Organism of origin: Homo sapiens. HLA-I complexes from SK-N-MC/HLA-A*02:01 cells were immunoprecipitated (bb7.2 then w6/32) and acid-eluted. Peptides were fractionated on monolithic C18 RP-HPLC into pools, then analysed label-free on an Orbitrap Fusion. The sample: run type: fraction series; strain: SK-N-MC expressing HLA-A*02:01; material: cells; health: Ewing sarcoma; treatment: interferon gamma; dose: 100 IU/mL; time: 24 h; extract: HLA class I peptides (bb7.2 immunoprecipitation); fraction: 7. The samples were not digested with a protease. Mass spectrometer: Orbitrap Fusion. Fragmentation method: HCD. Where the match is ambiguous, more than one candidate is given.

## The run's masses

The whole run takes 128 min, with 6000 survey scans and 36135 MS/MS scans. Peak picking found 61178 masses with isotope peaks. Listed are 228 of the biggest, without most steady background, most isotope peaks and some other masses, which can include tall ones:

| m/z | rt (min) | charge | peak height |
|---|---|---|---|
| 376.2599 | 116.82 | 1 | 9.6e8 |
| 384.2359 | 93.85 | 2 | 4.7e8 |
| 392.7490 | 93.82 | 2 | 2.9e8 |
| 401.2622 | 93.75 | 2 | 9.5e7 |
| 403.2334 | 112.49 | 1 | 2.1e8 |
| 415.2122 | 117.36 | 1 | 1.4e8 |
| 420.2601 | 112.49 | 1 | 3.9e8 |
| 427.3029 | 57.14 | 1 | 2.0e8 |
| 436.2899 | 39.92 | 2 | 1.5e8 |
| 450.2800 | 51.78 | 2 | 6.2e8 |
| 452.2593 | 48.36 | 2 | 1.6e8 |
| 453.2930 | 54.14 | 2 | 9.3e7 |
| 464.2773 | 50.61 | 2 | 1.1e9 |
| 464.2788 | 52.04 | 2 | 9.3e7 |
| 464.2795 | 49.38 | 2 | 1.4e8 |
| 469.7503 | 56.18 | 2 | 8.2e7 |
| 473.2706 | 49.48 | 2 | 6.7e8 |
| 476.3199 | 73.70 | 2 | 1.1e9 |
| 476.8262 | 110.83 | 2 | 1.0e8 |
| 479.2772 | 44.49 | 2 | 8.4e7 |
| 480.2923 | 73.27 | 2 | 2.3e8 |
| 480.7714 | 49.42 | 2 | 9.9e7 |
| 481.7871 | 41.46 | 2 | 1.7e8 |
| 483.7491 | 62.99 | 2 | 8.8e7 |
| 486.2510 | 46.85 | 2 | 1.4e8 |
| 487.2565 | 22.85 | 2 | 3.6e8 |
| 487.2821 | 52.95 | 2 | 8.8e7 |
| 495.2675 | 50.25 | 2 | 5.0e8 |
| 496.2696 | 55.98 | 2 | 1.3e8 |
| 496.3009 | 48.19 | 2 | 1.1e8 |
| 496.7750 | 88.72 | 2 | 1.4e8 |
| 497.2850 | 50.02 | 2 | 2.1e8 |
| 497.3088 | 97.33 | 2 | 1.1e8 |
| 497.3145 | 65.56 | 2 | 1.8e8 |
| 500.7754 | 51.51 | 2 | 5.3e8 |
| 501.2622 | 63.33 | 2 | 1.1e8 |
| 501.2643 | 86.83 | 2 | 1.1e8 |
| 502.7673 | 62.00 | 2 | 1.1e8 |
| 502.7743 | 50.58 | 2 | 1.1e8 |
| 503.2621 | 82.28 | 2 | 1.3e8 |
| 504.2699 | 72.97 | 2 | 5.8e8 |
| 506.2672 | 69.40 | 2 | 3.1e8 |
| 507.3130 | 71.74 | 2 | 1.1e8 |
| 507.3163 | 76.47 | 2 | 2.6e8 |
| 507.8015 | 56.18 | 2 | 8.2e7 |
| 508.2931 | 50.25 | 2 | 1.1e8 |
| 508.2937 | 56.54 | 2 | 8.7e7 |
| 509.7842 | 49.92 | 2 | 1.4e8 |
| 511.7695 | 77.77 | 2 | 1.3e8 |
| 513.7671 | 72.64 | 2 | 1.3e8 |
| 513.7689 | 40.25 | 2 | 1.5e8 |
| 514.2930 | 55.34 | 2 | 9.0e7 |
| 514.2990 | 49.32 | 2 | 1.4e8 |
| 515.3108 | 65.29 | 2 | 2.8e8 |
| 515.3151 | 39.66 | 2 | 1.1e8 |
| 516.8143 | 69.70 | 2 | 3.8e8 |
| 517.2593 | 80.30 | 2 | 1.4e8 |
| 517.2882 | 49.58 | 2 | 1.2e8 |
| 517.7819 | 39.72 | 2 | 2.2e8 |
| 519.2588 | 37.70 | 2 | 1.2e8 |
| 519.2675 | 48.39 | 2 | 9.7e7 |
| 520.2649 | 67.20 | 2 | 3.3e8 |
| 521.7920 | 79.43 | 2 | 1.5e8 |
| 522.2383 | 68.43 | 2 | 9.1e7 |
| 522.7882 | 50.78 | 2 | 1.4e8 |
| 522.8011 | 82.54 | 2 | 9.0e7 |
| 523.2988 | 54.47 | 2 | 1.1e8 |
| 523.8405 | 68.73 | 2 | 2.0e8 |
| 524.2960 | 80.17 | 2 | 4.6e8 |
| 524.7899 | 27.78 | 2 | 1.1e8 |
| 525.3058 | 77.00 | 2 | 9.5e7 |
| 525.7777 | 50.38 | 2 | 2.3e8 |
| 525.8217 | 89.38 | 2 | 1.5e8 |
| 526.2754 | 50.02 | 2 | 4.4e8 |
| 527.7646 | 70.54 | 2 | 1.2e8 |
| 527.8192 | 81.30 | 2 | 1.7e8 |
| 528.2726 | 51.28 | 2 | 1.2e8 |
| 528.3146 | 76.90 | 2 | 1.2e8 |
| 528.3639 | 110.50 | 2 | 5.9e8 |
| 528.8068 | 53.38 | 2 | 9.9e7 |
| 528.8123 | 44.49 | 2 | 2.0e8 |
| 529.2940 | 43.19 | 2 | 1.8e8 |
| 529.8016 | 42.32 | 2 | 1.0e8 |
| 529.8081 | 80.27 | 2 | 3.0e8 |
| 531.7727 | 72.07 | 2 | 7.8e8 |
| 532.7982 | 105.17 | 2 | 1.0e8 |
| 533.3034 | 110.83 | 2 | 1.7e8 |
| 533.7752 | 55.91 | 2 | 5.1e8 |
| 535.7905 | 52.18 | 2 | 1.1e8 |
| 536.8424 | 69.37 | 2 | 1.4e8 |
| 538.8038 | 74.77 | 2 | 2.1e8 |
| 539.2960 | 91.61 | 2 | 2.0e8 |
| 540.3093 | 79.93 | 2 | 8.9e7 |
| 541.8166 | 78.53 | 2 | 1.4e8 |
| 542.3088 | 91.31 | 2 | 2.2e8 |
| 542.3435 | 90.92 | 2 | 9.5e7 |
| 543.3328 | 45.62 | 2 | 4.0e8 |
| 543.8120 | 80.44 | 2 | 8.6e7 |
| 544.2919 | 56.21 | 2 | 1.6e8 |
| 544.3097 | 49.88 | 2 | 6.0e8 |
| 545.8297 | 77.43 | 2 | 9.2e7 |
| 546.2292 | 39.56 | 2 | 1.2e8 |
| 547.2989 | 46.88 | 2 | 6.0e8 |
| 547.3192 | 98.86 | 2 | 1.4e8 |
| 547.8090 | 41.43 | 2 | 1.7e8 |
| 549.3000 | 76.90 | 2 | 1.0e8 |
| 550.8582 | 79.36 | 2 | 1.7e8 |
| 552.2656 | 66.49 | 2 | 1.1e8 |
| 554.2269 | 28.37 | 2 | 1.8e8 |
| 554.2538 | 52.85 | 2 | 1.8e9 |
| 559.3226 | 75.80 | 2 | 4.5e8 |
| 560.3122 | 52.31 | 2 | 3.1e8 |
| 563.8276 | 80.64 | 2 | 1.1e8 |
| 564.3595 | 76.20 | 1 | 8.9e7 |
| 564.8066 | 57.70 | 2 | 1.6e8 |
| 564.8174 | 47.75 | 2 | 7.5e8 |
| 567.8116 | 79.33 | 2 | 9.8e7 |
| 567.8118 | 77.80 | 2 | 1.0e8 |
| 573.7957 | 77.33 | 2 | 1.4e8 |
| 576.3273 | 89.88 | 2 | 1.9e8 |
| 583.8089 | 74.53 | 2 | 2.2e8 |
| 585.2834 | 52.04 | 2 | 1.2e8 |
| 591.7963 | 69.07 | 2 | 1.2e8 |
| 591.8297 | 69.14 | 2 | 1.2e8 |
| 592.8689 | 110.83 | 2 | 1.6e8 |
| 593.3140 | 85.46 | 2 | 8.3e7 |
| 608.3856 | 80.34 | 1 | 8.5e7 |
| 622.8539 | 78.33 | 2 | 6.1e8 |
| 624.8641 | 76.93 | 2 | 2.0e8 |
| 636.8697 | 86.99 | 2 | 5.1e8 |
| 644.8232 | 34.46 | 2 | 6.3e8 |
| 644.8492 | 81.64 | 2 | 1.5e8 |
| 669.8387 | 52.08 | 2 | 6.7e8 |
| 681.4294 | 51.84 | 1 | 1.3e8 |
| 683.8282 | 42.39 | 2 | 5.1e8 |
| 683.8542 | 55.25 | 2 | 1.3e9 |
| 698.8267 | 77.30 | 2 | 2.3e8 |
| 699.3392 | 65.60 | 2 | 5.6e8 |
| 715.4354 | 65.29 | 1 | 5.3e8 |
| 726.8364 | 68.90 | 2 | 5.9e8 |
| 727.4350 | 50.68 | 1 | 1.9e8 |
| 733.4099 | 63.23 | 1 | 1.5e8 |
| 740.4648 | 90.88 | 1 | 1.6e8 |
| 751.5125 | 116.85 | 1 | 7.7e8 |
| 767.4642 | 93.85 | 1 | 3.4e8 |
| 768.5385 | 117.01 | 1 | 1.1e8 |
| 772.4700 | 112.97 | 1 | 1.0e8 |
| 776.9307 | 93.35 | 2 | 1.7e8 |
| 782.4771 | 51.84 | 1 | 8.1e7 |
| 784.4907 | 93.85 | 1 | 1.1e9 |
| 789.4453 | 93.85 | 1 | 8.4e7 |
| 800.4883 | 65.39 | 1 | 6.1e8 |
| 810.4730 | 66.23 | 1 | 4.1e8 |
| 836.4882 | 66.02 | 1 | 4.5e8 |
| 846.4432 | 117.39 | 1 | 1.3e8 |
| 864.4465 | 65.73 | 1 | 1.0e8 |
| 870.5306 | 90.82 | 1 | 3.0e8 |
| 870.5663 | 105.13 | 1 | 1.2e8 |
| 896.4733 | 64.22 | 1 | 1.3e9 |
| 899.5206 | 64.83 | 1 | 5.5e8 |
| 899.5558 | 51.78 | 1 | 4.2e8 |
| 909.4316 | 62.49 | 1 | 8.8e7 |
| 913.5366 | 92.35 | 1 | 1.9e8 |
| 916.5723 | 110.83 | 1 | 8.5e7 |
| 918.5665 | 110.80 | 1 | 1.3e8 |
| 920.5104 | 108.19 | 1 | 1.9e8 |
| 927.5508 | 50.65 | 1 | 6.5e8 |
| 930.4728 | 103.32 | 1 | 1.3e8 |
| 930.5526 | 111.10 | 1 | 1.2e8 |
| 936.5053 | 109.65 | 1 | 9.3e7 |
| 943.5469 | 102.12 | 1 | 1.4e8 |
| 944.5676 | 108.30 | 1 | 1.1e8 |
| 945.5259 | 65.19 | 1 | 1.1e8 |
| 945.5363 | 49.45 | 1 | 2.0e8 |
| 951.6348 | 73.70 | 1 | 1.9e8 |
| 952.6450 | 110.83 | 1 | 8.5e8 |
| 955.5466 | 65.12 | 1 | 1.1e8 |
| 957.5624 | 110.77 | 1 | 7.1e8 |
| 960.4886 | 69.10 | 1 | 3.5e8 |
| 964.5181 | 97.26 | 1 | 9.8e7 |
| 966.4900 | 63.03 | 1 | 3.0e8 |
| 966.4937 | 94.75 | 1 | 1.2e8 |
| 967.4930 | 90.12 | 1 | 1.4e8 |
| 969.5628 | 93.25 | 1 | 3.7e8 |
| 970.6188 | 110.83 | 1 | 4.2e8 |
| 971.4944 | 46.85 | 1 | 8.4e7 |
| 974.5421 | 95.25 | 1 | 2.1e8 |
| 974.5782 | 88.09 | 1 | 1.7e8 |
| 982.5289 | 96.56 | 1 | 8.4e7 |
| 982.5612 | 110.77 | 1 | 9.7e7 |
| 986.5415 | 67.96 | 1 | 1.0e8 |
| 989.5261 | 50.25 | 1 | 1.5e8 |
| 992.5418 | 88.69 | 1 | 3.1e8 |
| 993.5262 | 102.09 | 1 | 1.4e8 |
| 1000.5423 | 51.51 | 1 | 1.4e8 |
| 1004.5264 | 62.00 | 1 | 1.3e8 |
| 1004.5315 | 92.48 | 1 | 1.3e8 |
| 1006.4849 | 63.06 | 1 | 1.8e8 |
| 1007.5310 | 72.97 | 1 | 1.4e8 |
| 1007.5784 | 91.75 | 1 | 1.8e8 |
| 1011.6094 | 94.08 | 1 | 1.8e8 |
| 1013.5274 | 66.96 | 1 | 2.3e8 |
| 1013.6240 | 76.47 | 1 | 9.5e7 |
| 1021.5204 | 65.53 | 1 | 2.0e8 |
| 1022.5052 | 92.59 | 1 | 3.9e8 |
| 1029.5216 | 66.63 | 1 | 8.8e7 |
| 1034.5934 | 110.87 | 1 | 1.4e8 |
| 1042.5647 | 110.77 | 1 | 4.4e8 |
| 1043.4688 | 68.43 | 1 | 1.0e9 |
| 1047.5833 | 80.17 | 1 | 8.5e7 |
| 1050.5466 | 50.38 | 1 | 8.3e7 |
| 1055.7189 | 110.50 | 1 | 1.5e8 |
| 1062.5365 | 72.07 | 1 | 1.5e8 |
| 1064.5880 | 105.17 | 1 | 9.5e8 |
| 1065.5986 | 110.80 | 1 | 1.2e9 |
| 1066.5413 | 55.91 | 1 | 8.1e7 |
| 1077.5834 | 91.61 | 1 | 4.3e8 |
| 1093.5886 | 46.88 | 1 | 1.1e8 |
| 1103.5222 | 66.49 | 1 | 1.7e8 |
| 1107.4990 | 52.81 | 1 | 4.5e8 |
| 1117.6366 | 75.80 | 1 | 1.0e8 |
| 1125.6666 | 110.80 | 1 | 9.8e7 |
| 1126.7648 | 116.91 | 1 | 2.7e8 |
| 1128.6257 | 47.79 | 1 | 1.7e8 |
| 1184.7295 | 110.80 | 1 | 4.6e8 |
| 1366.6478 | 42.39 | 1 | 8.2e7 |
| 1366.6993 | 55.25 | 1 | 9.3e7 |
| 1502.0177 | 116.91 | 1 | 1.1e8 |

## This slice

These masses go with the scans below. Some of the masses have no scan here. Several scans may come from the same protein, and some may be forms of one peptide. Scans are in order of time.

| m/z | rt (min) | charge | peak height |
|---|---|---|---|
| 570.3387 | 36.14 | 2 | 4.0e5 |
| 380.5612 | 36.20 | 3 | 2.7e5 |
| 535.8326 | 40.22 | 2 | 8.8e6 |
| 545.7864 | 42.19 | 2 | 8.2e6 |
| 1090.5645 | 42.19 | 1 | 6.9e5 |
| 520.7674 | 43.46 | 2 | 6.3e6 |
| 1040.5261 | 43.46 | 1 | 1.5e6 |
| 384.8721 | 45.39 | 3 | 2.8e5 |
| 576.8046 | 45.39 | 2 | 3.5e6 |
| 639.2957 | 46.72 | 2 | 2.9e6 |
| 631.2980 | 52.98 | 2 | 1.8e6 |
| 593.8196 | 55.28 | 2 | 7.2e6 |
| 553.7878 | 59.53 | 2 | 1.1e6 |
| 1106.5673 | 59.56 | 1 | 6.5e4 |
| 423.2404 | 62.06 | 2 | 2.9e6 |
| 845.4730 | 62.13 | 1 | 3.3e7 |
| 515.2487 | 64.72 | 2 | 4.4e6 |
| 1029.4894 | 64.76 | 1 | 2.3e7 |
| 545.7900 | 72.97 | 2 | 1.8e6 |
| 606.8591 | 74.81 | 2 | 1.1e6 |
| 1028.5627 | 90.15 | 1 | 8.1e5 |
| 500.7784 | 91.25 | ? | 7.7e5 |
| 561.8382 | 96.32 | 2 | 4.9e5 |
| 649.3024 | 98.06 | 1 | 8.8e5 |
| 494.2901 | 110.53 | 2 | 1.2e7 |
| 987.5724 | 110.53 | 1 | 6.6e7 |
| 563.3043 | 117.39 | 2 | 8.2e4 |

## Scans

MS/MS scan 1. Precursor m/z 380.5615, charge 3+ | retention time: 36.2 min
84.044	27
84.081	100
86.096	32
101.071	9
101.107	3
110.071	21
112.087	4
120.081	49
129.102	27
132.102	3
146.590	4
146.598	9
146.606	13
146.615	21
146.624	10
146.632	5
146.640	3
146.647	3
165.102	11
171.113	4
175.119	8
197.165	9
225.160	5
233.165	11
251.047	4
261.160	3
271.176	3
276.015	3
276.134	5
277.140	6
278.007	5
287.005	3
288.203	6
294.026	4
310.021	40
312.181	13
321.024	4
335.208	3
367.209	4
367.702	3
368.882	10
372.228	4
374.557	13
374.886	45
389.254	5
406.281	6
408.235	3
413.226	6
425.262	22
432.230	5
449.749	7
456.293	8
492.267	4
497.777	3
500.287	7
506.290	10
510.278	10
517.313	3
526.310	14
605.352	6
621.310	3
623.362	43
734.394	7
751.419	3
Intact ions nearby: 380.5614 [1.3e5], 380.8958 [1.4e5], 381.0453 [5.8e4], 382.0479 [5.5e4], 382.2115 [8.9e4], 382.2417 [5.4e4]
Peptide candidates:
1) KLFQPTHRI, firm, 99%
Labelled peaks: 84.081 = immonium K-NH3 | 120.081 = immonium F | 374.886 = parent-NH3 3+ | 623.362 = y5 | 86.096 = immonium L/I | 84.044 = immonium Q-NH3 | 425.262 = y3 | 110.071 = immonium H | 526.310 = y4 | 374.557 = parent-H2O 3+ | 312.181 = y5 2+ | 233.165 = int LF-CO | 506.290 = y8 2+ | 101.071 = immonium Q | 734.394 = y6-NH3 | 500.287 = b4-NH3 | 449.749 = y7 2+ | 288.203 = y2 | 605.352 = y5-H2O | 276.134 = int FQ | 225.160 = b2-NH3 | 389.254 = b3 | 112.087 = immonium R-NH3 | 367.209 = y6-H2O 2+ | 372.228 = b3-NH3 | 492.267 = int PTHR | 261.160 = int LF | 517.313 = b4 | 367.702 = y6-NH3 2+ | 132.102 = y1 | 408.235 = y3-NH3 | 497.777 = y8-NH3 2+ | 271.176 = y2-NH3 | 101.107 = a1 | 751.419 = y6

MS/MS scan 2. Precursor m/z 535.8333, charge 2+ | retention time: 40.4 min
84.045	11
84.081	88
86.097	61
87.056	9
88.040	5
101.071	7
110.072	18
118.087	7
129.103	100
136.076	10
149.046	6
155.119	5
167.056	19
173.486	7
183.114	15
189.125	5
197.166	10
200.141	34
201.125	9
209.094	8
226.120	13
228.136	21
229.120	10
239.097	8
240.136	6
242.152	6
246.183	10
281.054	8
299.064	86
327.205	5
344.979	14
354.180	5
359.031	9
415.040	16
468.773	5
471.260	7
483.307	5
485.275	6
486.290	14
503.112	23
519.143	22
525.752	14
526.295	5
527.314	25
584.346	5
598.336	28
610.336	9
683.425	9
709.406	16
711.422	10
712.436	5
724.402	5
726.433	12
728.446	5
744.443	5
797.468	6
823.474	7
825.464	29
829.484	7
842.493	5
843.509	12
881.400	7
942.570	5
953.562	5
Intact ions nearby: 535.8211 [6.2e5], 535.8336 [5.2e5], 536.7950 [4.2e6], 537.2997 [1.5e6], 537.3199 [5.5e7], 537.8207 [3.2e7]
Peptide candidates: no peptide assigned

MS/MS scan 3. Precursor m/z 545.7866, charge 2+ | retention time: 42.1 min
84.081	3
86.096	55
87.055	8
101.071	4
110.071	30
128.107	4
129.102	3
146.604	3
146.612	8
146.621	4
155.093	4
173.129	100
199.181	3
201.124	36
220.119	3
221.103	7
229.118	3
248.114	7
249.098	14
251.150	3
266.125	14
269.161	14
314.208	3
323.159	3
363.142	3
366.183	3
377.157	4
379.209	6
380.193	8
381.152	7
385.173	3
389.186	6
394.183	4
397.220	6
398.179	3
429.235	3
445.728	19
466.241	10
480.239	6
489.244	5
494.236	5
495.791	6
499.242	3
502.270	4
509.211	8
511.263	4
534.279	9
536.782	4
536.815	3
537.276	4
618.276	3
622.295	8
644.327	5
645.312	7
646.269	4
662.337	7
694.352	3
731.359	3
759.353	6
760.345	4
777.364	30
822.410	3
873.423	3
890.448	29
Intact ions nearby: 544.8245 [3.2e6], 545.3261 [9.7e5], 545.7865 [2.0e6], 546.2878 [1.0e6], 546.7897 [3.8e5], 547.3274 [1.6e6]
Peptide candidates:
1) SLLDQHQHL, firm, 99%
Labelled peaks: 173.129 = a2 | 86.096 = immonium L/I | 201.124 = b2 | 110.071 = immonium H | 777.364 = y6 | 890.448 = y7 | 445.728 = y7 2+ | 269.161 = y2 | 266.125 = int QH | 534.279 = y4 | 509.211 = int DQHQ | 380.193 = y3-NH3 | 381.152 = int DQH | 645.312 = y5-NH3 | 662.337 = y5 | 480.239 = b8 2+ | 759.353 = y6-H2O | 379.209 = y3-H2O | 389.186 = y6 2+ | 397.220 = y3 | 494.236 = int LDQH | 101.071 = immonium Q | 502.270 = y8 2+ | 394.183 = int QHQ | 760.345 = y6-NH3 | 537.276 = parent-NH3 2+ | 536.782 = parent-H2O 2+ | 314.208 = b3 | 229.118 = int LD | 251.150 = y2-H2O | 323.159 = y5-NH3 2+ | 822.410 = b7 | 694.352 = b6 | 429.235 = b4 | 873.423 = y7-NH3

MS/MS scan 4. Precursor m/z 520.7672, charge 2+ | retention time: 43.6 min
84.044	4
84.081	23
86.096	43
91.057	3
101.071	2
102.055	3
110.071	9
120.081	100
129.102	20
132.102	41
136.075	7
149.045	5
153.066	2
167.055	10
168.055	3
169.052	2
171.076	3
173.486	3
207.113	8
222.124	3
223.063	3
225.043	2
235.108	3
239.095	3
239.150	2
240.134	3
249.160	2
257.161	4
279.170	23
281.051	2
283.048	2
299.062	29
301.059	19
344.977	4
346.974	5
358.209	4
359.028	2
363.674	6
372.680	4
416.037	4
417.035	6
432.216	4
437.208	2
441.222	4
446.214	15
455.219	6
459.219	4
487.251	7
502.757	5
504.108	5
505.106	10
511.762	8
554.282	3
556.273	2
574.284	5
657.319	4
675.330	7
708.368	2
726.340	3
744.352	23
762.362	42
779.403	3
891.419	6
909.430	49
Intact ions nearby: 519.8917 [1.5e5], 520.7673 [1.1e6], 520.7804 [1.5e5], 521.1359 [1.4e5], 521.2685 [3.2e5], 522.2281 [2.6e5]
Peptide candidates:
1) KQTESTSFL, firm, 99%
Labelled peaks: 120.081 = immonium F | 909.430 = b8 | 86.096 = immonium L/I | 762.362 = b7 | 132.102 = y1 | 744.352 = b7-H2O | 84.081 = immonium K-NH3 | 279.170 = y2 | 446.214 = b8-H2O 2+ | 511.762 = parent-H2O 2+ | 207.113 = int SF-CO | 675.330 = b6 | 487.251 = b4 | 891.419 = b8-H2O | 455.219 = b8 2+ | 574.284 = b5 | 372.680 = b7-H2O 2+ | 657.319 = b6-H2O | 84.044 = immonium E-H2O | 358.209 = b3 | 257.161 = b2 | 240.134 = b2-NH3 | 235.108 = int SF | 102.055 = immonium E | 554.282 = y5 | 239.150 = b2-H2O | 101.071 = immonium Q | 556.273 = b5-H2O

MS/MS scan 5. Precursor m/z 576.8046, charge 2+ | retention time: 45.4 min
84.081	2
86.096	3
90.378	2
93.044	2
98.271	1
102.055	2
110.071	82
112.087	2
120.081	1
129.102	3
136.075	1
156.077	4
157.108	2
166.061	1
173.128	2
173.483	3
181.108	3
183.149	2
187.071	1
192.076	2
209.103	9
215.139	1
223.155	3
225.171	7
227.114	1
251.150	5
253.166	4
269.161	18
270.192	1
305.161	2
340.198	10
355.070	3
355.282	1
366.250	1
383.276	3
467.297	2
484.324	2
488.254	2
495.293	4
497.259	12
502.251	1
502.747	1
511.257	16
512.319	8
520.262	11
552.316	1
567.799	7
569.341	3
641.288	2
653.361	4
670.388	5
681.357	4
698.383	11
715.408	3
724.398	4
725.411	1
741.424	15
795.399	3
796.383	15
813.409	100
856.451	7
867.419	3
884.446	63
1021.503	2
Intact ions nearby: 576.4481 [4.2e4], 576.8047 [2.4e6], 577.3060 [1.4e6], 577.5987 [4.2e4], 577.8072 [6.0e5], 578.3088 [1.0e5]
Peptide candidates:
1) RLLEGEDAHL, firm, 99%
Labelled peaks: 813.409 = b7 | 110.071 = immonium H | 884.446 = b8 | 269.161 = y2 | 511.257 = b9 2+ | 796.383 = b7-NH3 | 698.383 = b6 | 340.198 = y3 | 209.103 = int AH | 512.319 = b4 | 856.451 = a8 | 567.799 = parent-H2O 2+ | 670.388 = a6 | 251.150 = y2-H2O | 681.357 = b6-NH3 | 253.166 = b2-NH3 | 495.293 = b4-NH3 | 569.341 = b5 | 86.096 = immonium L/I | 181.108 = int AH-CO | 383.276 = b3 | 867.419 = b8-NH3 | 795.399 = b7-H2O | 484.324 = a4 | 641.288 = y6 | 1021.503 = b9 | 112.087 = immonium R-NH3 | 102.055 = immonium E | 552.316 = b5-NH3 | 502.747 = b9-NH3 2+ | 270.192 = b2 | 355.282 = a3 | 366.250 = b3-NH3 | 187.071 = int EG | 502.251 = b9-H2O 2+

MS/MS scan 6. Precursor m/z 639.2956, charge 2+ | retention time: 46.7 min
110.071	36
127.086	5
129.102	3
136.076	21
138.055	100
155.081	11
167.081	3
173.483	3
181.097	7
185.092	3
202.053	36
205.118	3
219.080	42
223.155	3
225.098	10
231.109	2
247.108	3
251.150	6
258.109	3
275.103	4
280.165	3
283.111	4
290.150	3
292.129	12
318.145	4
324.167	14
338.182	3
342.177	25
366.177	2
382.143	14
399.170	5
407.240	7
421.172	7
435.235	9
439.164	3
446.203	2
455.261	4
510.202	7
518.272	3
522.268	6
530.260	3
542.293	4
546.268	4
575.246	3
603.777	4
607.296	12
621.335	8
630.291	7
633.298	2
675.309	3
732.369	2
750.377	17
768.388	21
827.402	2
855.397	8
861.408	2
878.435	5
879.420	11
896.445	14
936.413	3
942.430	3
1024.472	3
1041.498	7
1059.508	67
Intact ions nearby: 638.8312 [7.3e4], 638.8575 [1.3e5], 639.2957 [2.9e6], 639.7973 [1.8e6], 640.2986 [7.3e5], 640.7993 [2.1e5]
Peptide candidates:
1) AM[+15.9949]YQEPSLHSV, firm, 99%
Labelled peaks: 1059.508 = y9 | 219.080 = b2 | 110.071 = immonium H | 342.177 = y3 | 136.076 = immonium Y | 768.388 = y7 | 750.377 = y7-H2O | 896.445 = y8 | 382.143 = b3 | 324.167 = y3-H2O | 607.296 = parent-CH4SO 2+ | 292.129 = int YQ | 155.081 = b2-CH4SO | 879.420 = y8-NH3 | 225.098 = int HS | 435.235 = int PSLH | 621.335 = y6-H2O | 630.291 = parent-H2O 2+ | 510.202 = b4 | 421.172 = int YQE | 1041.498 = y9-H2O | 522.268 = int PSLHS | 251.150 = int LH | 878.435 = y8-H2O | 603.777 = y10 2+ | 542.293 = y5 | 318.145 = b3-CH4SO | 455.261 = y4 | 338.182 = int SLH | 530.260 = y9 2+ | 185.092 = int PS | 575.246 = b5-CH4SO | 258.109 = int QE | 205.118 = y2 | 439.164 = int M[+15.9949]YQ | 167.081 = int PS-H2O | 936.413 = b8 | 223.155 = int LH-CO | 446.203 = b4-CH4SO

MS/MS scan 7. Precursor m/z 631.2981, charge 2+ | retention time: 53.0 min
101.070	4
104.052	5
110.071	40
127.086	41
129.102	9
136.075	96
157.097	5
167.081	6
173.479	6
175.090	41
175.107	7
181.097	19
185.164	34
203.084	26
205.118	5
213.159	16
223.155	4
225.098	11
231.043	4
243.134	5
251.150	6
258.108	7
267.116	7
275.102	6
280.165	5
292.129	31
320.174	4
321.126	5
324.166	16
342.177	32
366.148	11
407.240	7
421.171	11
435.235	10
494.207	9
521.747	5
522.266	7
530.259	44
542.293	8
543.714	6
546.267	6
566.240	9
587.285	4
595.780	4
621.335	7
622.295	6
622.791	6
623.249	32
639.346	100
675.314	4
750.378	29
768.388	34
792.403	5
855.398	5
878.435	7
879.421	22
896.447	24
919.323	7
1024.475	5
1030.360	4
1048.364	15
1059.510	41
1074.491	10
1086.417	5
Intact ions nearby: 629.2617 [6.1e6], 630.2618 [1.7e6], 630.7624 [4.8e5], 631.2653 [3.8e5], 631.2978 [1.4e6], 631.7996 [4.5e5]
Compared with scan 6, the neutral mass is about 16.00 Da lighter. Recurring here: that scan's y2, y3, y5, y7, y8, y9 and y9 2+. Moved by the same mass, divided by the ion's charge: scan 6's b2 to 203.084, b3 to 366.148, b4 to 494.207, y10 2+ to 595.780.
Peptide candidates:
1) AMYQEPSLHSV, firm, 99%
Labelled peaks: 639.346 = y6 | 136.075 = immonium Y | 530.259 = y9 2+ | 1059.510 = y9 | 175.090 = a2 | 110.071 = immonium H | 768.388 = y7 | 342.177 = y3 | 623.249 = b5 | 292.129 = int YQ | 750.378 = y7-H2O | 203.084 = b2 | 896.447 = y8 | 879.421 = y8-NH3 | 324.166 = y3-H2O | 225.098 = int HS | 421.171 = int YQE | 366.148 = b3 | 435.235 = int PSLH | 494.207 = b4 | 542.293 = y5 | 258.108 = int QE | 621.335 = y6-H2O | 522.266 = int PSLHS | 878.435 = y8-H2O | 622.791 = parent-H2O 2+ iso1 | 251.150 = int LH | 622.295 = parent-H2O 2+ | 521.747 = y9-NH3 2+ | 104.052 = immonium M | 205.118 = y2 | 223.155 = int LH-CO | 101.070 = immonium Q | 595.780 = y10 2+ | 320.174 = y6 2+

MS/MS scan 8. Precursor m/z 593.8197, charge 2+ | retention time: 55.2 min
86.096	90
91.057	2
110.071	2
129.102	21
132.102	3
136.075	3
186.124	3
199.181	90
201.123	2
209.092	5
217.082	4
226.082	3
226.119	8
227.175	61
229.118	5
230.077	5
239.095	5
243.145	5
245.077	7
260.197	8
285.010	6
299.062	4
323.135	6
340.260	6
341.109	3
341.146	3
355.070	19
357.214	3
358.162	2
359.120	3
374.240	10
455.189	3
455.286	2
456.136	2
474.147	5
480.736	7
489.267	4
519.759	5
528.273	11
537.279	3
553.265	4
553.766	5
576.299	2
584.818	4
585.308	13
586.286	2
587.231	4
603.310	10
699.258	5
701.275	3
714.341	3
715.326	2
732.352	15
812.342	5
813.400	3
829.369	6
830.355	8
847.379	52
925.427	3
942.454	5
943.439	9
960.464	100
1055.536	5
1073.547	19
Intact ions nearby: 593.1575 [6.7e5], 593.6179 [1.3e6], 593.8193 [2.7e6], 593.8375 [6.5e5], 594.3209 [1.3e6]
Peptide candidates:
1) ILIDENDNKI, firm, 99%
Labelled peaks: 960.464 = y8 | 86.096 = immonium L/I | 199.181 = a2 | 227.175 = b2 | 847.379 = y7 | 1073.547 = y9 | 732.352 = y6 | 585.308 = parent-NH3 2+ | 528.273 = b9 2+ | 374.240 = y3 | 603.310 = y5 | 943.439 = y8-NH3 | 830.355 = y7-NH3 | 260.197 = y2 | 245.077 = int DE | 480.736 = y8 2+ | 829.369 = y7-H2O | 340.260 = b3 | 519.759 = b9-NH3 2+ | 229.118 = int ID | 942.454 = y8-H2O | 243.145 = int NK | 474.147 = int DEND | 1055.536 = b9 | 230.077 = int ND | 584.818 = parent-H2O 2+ | 217.082 = int DE-CO | 489.267 = y4 | 357.214 = y3-NH3 | 359.120 = int DEN | 813.400 = b7 | 537.279 = y9 2+ | 341.109 = int DEN-H2O | 132.102 = y1 | 714.341 = y6-H2O | 715.326 = y6-NH3 | 455.286 = b4 | 201.123 = int ID-CO | 358.162 = int IDE | 586.286 = y5-NH3

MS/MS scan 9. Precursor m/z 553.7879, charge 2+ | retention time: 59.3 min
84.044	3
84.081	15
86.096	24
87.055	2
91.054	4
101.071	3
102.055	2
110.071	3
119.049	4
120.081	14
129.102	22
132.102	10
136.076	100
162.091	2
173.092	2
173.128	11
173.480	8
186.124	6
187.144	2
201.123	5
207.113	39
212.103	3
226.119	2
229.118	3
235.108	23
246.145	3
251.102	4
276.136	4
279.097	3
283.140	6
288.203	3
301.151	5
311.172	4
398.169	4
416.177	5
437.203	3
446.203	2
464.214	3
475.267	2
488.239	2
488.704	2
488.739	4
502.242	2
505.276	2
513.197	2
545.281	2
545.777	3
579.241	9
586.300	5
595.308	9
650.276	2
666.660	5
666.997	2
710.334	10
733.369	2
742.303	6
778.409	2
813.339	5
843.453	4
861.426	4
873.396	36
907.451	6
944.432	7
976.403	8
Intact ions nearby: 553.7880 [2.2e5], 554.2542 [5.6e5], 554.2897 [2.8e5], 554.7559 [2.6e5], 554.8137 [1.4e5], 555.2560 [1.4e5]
Peptide candidates:
1) KM[+15.9949]PNVFQNL, good, 90%
Labelled peaks: 86.096 = immonium L/I | 84.081 = immonium K-NH3 | 120.081 = immonium F | 132.102 = y1 | 586.300 = b5 | 861.426 = b7 | 276.136 = b2 | 84.044 = immonium Q-NH3 | 246.145 = y2 | 101.071 = immonium Q | 229.118 = y2-NH3 | 733.369 = b6 | 488.239 = b8 2+ | 87.055 = immonium N
Probably mixed in: YAYDGKDYI, charge 2, m/z 554.25; its peaks: 235.108 = b2 | 398.169 = b3 | 513.197 = b4 | 595.308 = y5 | 710.334 = y6 | 813.339 = b7 | 873.396 = y7 | 944.432 = y8 | 976.403 = b8

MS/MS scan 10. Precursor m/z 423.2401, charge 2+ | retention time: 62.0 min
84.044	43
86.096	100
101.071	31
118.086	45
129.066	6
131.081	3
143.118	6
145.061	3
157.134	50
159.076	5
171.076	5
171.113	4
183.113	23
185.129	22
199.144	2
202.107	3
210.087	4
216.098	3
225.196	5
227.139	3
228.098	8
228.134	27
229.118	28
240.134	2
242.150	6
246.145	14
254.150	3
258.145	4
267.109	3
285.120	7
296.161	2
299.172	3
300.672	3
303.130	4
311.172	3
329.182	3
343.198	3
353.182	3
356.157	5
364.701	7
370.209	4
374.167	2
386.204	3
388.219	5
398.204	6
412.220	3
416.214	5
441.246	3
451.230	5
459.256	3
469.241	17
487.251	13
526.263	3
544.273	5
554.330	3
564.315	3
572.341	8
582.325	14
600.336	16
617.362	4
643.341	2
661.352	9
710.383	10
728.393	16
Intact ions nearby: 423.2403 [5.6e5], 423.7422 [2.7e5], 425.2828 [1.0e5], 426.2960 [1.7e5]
Peptide candidates:
1) ALGTSGIQV, firm, 99%
Labelled peaks: 86.096 = immonium L/I | 157.134 = a2 | 118.086 = y1 | 84.044 = immonium Q-NH3 | 101.071 = immonium Q | 229.118 = y2-NH3 | 228.134 = y2-H2O | 185.129 = b2 | 469.241 = b6-H2O | 728.393 = b8 | 600.336 = b7 | 246.145 = y2 | 582.325 = b7-H2O | 487.251 = b6 | 710.383 = b8-H2O | 661.352 = y7 | 572.341 = a7 | 242.150 = b3 | 143.118 = int LG-CO | 159.076 = int GT | 258.145 = int SGI | 303.130 = int GTSG | 171.113 = int LG | 145.061 = int SG | 343.198 = b4 | 299.172 = int GIQ | 131.081 = int GT-CO | 386.204 = int SGIQ | 412.220 = b5-H2O | 459.256 = a6 | 240.134 = int SGI-H2O | 643.341 = y7-H2O

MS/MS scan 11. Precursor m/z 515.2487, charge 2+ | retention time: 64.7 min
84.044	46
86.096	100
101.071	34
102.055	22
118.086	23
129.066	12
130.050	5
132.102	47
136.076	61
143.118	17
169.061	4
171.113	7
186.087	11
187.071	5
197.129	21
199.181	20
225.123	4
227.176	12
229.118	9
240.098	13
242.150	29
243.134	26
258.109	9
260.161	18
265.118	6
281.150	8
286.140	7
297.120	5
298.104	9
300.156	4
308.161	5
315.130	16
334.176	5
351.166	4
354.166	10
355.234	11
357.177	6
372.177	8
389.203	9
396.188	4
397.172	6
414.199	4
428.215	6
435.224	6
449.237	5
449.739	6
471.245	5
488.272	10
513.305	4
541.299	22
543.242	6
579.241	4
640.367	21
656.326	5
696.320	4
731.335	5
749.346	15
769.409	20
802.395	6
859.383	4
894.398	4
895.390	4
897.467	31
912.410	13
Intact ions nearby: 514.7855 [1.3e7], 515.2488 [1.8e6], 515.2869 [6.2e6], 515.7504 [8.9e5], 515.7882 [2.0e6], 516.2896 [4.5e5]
Peptide candidates:
1) GLYTGQEYV, firm, 99%
Labelled peaks: 86.096 = immonium L/I | 136.076 = immonium Y | 84.044 = immonium E-H2O | 101.071 = immonium Q | 118.086 = y1 | 102.055 = immonium E | 143.118 = a2 | 315.130 = int GQE | 749.346 = b7 | 912.410 = b8 | 281.150 = y2 | 171.113 = b2 | 435.224 = b4 | 297.120 = int GQE-H2O | 334.176 = b3 | 731.335 = b7-H2O | 859.383 = y7 | 696.320 = y6 | 894.398 = b8-H2O | 895.390 = b8-NH3

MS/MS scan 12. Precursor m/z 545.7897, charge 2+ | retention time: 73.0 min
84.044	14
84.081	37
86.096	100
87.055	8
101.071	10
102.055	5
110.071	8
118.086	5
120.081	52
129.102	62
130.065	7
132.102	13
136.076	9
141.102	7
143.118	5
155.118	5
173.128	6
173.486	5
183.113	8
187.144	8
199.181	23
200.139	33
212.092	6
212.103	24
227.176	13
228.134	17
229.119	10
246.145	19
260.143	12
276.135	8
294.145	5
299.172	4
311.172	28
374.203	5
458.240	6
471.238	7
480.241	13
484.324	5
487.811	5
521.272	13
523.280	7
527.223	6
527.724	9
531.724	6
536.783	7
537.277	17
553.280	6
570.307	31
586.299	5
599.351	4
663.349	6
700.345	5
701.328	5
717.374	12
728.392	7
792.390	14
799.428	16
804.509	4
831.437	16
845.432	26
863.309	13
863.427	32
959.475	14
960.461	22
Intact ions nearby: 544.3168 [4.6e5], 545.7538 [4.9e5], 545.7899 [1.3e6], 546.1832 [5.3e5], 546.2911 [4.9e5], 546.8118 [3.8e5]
Compared with scan 9, this peptide measures about 16.00 Da lighter. Shared peaks include that scan's y1 and y2. Shifted by that mass, divided by the ion's charge: that scan's b2 to 260.143, b5 to 570.307, b6 to 717.374, b7 to 845.432, b8 2+ to 480.241.
Peptide candidates:
1) KMPNVFQNL, firm, 99%
Labelled peaks: 86.096 = immonium L/I | 120.081 = immonium F | 84.081 = immonium K-NH3 | 570.307 = b5 | 311.172 = int PNV | 845.432 = b7 | 212.103 = int PN | 246.145 = y2 | 537.277 = parent-NH3 2+ | 831.437 = y7 | 959.475 = b8 | 84.044 = immonium Q-NH3 | 132.102 = y1 | 521.272 = y4 | 480.241 = b8 2+ | 717.374 = b6 | 260.143 = b2 | 101.071 = immonium Q | 229.119 = y2-NH3 | 87.055 = immonium N | 276.135 = int FQ | 536.783 = parent-H2O 2+ | 471.238 = b4 | 553.280 = b5-NH3 | 458.240 = int PNVF | 700.345 = b6-NH3 | 586.299 = int PNVFQ | 374.203 = y3
Probably mixed in: NLAEDIM[+15.9949]RL, charge 2, m/z 545.78; its peaks: 228.134 = b2 | 299.172 = b3 | 663.349 = y5 | 792.390 = y6 | 863.427 = y7

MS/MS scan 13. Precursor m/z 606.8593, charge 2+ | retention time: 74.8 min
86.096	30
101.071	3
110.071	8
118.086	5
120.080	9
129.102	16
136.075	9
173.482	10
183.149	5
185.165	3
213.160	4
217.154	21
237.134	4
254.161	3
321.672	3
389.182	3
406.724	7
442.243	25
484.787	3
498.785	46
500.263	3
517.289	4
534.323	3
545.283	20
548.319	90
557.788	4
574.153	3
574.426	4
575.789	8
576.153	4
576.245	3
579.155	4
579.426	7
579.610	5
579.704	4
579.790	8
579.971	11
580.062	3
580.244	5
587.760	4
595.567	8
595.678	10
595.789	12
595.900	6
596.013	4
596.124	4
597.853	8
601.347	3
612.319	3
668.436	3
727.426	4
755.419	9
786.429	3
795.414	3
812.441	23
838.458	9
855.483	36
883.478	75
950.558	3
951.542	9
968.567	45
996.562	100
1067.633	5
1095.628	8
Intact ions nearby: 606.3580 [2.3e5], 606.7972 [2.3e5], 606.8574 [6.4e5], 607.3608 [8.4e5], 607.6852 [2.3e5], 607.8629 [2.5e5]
Peptide candidates:
1) RPYQPLGALVV, good, 95%
Labelled peaks: 996.562 = b9 | 548.319 = b10 2+ | 883.478 = b8 | 498.785 = b9 2+ | 968.567 = a9 | 855.483 = a8 | 86.096 = immonium L/I | 442.243 = b8 2+ | 812.441 = b7 | 217.154 = y2 | 545.283 = b4 | 136.075 = immonium Y | 755.419 = b6 | 597.853 = parent-H2O 2+ | 1095.628 = b10 | 406.724 = b7 2+ | 118.086 = y1 | 1067.633 = a10 | 237.134 = b2-NH3 | 517.289 = a4 | 213.160 = int LV | 727.426 = a6 | 101.071 = immonium Q | 668.436 = y7 | 389.182 = int PYQ | 321.672 = b5 2+ | 185.165 = int LV-CO | 254.161 = b2 | 795.414 = b7-NH3

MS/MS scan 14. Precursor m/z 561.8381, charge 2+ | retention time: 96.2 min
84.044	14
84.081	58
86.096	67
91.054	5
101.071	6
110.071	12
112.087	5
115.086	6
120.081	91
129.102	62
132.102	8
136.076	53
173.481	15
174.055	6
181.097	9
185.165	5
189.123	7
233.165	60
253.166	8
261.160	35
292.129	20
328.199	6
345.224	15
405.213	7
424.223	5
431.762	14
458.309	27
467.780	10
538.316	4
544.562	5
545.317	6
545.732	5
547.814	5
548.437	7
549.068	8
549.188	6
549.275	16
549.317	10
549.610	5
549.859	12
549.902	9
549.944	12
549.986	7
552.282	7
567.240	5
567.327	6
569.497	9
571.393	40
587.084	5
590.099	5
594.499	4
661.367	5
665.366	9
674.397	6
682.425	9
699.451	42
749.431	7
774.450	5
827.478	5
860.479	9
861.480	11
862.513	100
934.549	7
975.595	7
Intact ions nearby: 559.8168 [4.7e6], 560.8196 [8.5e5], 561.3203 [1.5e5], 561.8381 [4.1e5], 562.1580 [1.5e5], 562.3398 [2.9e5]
Peptide candidates:
1) FLYQILRGL, fair, 75%
2) FLYQLLRGL, speculative, 25%
The sequence fits with Ile and with Leu.
Labelled peaks (top candidate): 862.513 = y7 | 120.081 = immonium F | 86.096 = immonium L/I | 233.165 = a2 | 136.076 = immonium Y | 699.451 = y6 | 571.393 = y5 | 261.160 = b2 | 458.309 = y4 | 292.129 = int YQ | 345.224 = y3 | 431.762 = y7 2+ | 84.044 = immonium Q-NH3 | 467.780 = b7 2+ | 682.425 = y6-NH3 | 665.366 = b5 | 132.102 = y1 | 552.282 = b4 | 975.595 = y8 | 934.549 = b7 | 405.213 = int LYQ | 189.123 = y2 | 101.071 = immonium Q | 328.199 = y3-NH3 | 424.223 = b3 | 112.087 = immonium R-NH3

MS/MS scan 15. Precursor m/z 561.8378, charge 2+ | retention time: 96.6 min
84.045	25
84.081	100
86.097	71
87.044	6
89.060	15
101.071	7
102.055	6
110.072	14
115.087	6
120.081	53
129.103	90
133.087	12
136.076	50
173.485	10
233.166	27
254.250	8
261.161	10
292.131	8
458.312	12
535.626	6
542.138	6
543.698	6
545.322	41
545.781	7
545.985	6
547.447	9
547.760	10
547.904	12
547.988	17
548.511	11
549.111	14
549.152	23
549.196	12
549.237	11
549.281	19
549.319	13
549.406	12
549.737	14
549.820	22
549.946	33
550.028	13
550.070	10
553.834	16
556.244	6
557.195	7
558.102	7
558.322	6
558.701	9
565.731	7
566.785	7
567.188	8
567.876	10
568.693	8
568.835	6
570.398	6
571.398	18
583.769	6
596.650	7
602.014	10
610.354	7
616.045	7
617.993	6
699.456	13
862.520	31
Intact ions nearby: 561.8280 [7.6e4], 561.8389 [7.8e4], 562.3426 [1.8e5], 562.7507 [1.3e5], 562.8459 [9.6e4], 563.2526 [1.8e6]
Peptide candidates:
1) FLYQILRGL, fair, 75%
2) FLYQLLRGL, speculative, 25%
The sequence fits with Ile and with Leu.
Labelled peaks (top candidate): 86.097 = immonium L/I | 120.081 = immonium F | 136.076 = immonium Y | 862.520 = y7 | 233.166 = a2 | 84.045 = immonium Q-NH3 | 571.398 = y5 | 699.456 = y6 | 458.312 = y4 | 261.161 = b2 | 101.071 = immonium Q

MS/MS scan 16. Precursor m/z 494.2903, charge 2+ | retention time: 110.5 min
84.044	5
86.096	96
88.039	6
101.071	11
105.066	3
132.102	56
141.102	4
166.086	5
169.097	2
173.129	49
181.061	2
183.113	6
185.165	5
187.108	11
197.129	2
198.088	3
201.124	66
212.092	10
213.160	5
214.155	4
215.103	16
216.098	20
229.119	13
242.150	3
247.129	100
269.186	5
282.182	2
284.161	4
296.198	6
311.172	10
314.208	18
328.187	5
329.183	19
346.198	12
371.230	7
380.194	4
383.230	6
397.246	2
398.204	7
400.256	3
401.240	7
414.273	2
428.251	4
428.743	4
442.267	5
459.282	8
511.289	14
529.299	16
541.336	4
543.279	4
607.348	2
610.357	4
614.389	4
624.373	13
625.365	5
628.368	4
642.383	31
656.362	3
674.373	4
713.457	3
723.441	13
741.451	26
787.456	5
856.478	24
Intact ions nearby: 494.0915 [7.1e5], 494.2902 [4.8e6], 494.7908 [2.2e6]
Peptide candidates:
1) SLLSQIVDL, firm, 99%
Labelled peaks: 247.129 = y2 | 86.096 = immonium L/I | 201.124 = b2 | 132.102 = y1 | 173.129 = a2 | 642.383 = b6 | 741.451 = b7 | 856.478 = b8 | 216.098 = int SQ | 329.183 = int LSQ | 314.208 = b3 | 215.103 = int VD | 529.299 = b5 | 511.289 = b5-H2O | 723.441 = b7-H2O | 624.373 = b6-H2O | 229.119 = y2-H2O | 346.198 = y3 | 101.071 = immonium Q | 187.108 = int VD-CO | 311.172 = int LSQ-H2O | 459.282 = y4 | 401.240 = b4 | 183.113 = b2-H2O | 383.230 = b4-H2O | 88.039 = immonium D | 296.198 = b3-H2O | 442.267 = int LLSQ | 84.044 = immonium Q-NH3 | 213.160 = int IV | 185.165 = int IV-CO | 787.456 = y7 | 328.187 = y3-H2O | 428.251 = int SQIV | 614.389 = a6 | 674.373 = y6 | 214.155 = int QI-CO | 242.150 = int QI | 656.362 = y6-H2O | 198.088 = int SQ-H2O | 713.457 = a7

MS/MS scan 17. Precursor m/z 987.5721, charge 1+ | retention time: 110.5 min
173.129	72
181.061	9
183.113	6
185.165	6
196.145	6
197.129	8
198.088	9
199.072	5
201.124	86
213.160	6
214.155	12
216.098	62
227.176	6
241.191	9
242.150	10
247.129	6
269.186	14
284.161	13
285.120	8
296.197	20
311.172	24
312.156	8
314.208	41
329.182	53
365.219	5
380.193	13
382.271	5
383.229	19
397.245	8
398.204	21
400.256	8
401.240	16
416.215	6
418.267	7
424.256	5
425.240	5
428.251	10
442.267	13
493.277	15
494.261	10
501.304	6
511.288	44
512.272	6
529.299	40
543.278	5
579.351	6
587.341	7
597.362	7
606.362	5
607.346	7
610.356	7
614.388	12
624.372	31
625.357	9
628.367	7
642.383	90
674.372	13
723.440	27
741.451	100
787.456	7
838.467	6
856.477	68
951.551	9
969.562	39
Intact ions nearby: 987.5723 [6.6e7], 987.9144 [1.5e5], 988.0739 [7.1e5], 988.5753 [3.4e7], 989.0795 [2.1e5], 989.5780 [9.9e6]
The same neutral mass as scan 16, at another charge and at about the same time. Recurring here: that scan's b4, b5, b6, b7, b8, y2, y6 and y7.
Peptide candidates:
1) SLLSQIVDL, good, 95%
Labelled peaks: 741.451 = b7 | 642.383 = b6 | 201.124 = b2 | 173.129 = a2 | 856.477 = b8 | 216.098 = int SQ | 329.182 = int LSQ | 511.288 = b5-H2O | 314.208 = b3 | 529.299 = b5 | 969.562 = parent-H2O | 624.372 = b6-H2O | 723.440 = b7-H2O | 311.172 = int LSQ-H2O | 383.229 = b4-H2O | 401.240 = b4 | 674.372 = y6 | 442.267 = int LLSQ | 214.155 = int QI-CO | 614.388 = a6 | 428.251 = int SQIV | 242.150 = int QI | 625.357 = b6-NH3 | 198.088 = int SQ-H2O | 787.456 = y7 | 587.341 = y5 | 512.272 = b5-NH3 | 185.165 = int IV-CO | 501.304 = a5 | 247.129 = y2 | 227.176 = int LL | 213.160 = int IV | 838.467 = b8-H2O

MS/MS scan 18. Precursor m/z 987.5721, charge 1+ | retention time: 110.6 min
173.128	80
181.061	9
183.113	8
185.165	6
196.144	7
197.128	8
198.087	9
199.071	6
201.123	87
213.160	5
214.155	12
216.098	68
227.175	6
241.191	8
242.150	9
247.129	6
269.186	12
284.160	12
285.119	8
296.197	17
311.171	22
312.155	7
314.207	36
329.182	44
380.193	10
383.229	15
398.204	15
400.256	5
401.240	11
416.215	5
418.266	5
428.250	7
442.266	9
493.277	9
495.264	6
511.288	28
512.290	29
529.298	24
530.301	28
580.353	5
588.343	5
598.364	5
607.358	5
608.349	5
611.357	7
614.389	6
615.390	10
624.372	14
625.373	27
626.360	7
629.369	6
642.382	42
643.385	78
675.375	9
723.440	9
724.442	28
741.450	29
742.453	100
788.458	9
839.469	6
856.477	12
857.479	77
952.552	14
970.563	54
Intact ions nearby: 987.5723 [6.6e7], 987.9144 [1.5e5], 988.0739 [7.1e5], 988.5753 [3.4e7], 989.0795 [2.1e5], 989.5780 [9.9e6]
Peptide candidates:
1) ISQLSLVDL, fair, 80%
2) SLLSQIVDL, speculative, 10%
The fragments do not clearly separate these candidates.
Labelled peaks (top candidate): 201.123 = b2 | 173.128 = a2 | 329.182 = b3 | 642.382 = b6 | 314.207 = int LSL | 741.450 = b7 | 511.288 = b5-H2O | 529.298 = b5 | 296.197 = int LSL-H2O | 624.372 = b6-H2O | 856.477 = b8 | 723.440 = b7-H2O | 442.266 = b4 | 614.389 = a6 | 247.129 = y2 | 416.215 = int SQLS

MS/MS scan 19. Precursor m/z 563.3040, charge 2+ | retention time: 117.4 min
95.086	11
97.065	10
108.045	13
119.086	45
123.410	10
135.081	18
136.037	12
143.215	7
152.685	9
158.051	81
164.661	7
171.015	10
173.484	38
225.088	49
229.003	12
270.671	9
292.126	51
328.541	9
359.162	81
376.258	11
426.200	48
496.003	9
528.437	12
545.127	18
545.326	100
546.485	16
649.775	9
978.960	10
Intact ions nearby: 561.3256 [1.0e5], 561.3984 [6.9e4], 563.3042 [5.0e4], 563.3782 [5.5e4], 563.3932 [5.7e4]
Peptide candidates: no reliable match

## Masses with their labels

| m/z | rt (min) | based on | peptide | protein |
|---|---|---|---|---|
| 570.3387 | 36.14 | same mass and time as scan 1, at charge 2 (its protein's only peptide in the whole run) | KLFQPTHRI | LPO (rests on one peptide) |
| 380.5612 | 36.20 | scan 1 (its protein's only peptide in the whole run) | KLFQPTHRI | LPO (rests on one peptide) |
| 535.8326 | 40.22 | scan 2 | unassigned | - |
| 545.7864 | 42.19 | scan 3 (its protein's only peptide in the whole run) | SLLDQHQHL | DDX41 (rests on one peptide) |
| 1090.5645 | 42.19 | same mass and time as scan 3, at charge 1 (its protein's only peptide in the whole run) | SLLDQHQHL | DDX41 (rests on one peptide) |
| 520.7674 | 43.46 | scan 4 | KQTESTSFL | PSMA6 |
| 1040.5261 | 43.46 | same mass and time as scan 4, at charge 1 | KQTESTSFL | PSMA6 |
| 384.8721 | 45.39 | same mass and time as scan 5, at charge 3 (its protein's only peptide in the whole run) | RLLEGEDAHL | KRT14 (or a close relative), a contaminant (rests on one peptide) |
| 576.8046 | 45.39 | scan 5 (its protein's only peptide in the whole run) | RLLEGEDAHL | KRT14 (or a close relative), a contaminant (rests on one peptide) |
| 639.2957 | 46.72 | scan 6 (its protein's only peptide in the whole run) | AM[+15.9949]YQEPSLHSV | FGF11 (rests on one peptide) |
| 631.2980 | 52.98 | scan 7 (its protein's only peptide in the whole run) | AMYQEPSLHSV | FGF11 (rests on one peptide) |
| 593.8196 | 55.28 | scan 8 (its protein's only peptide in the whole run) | ILIDENDNKI | IDI1 (rests on one peptide) |
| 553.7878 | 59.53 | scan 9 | KM[+15.9949]PNVFQNL | NLK |
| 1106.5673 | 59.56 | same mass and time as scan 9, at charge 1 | KM[+15.9949]PNVFQNL | NLK |
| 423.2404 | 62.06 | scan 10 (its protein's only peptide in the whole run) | ALGTSGIQV | SP1 (rests on one peptide) |
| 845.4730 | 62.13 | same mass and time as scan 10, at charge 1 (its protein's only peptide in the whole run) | ALGTSGIQV | SP1 (rests on one peptide) |
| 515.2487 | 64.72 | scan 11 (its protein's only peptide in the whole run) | GLYTGQEYV | ATP6V0A2 (rests on one peptide) |
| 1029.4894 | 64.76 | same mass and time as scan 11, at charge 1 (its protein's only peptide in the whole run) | GLYTGQEYV | ATP6V0A2 (rests on one peptide) |
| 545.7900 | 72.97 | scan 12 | KMPNVFQNL | NLK |
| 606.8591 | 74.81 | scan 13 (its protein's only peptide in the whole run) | RPYQPLGALVV | NUBP2 (rests on one peptide) |
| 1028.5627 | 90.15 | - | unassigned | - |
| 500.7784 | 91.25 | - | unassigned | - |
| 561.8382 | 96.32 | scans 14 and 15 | FLYQILRGL (I or L uncertain) | NLK (or a close relative) |
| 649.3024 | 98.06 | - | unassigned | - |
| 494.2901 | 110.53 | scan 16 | SLLSQIVDL | TRAK2 |
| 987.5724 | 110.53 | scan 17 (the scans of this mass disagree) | SLLSQIVDL | TRAK2 |
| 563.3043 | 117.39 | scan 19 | unassigned | - |

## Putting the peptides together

- Scans 9, 12, 14 and 15: 2 peptides of Serine/threonine-protein kinase NLK (NLK, Q9UBE8). These scans cover residues 168-176 and 244-252 of its 527 residues. 1 of the peptides could also come from a close relative.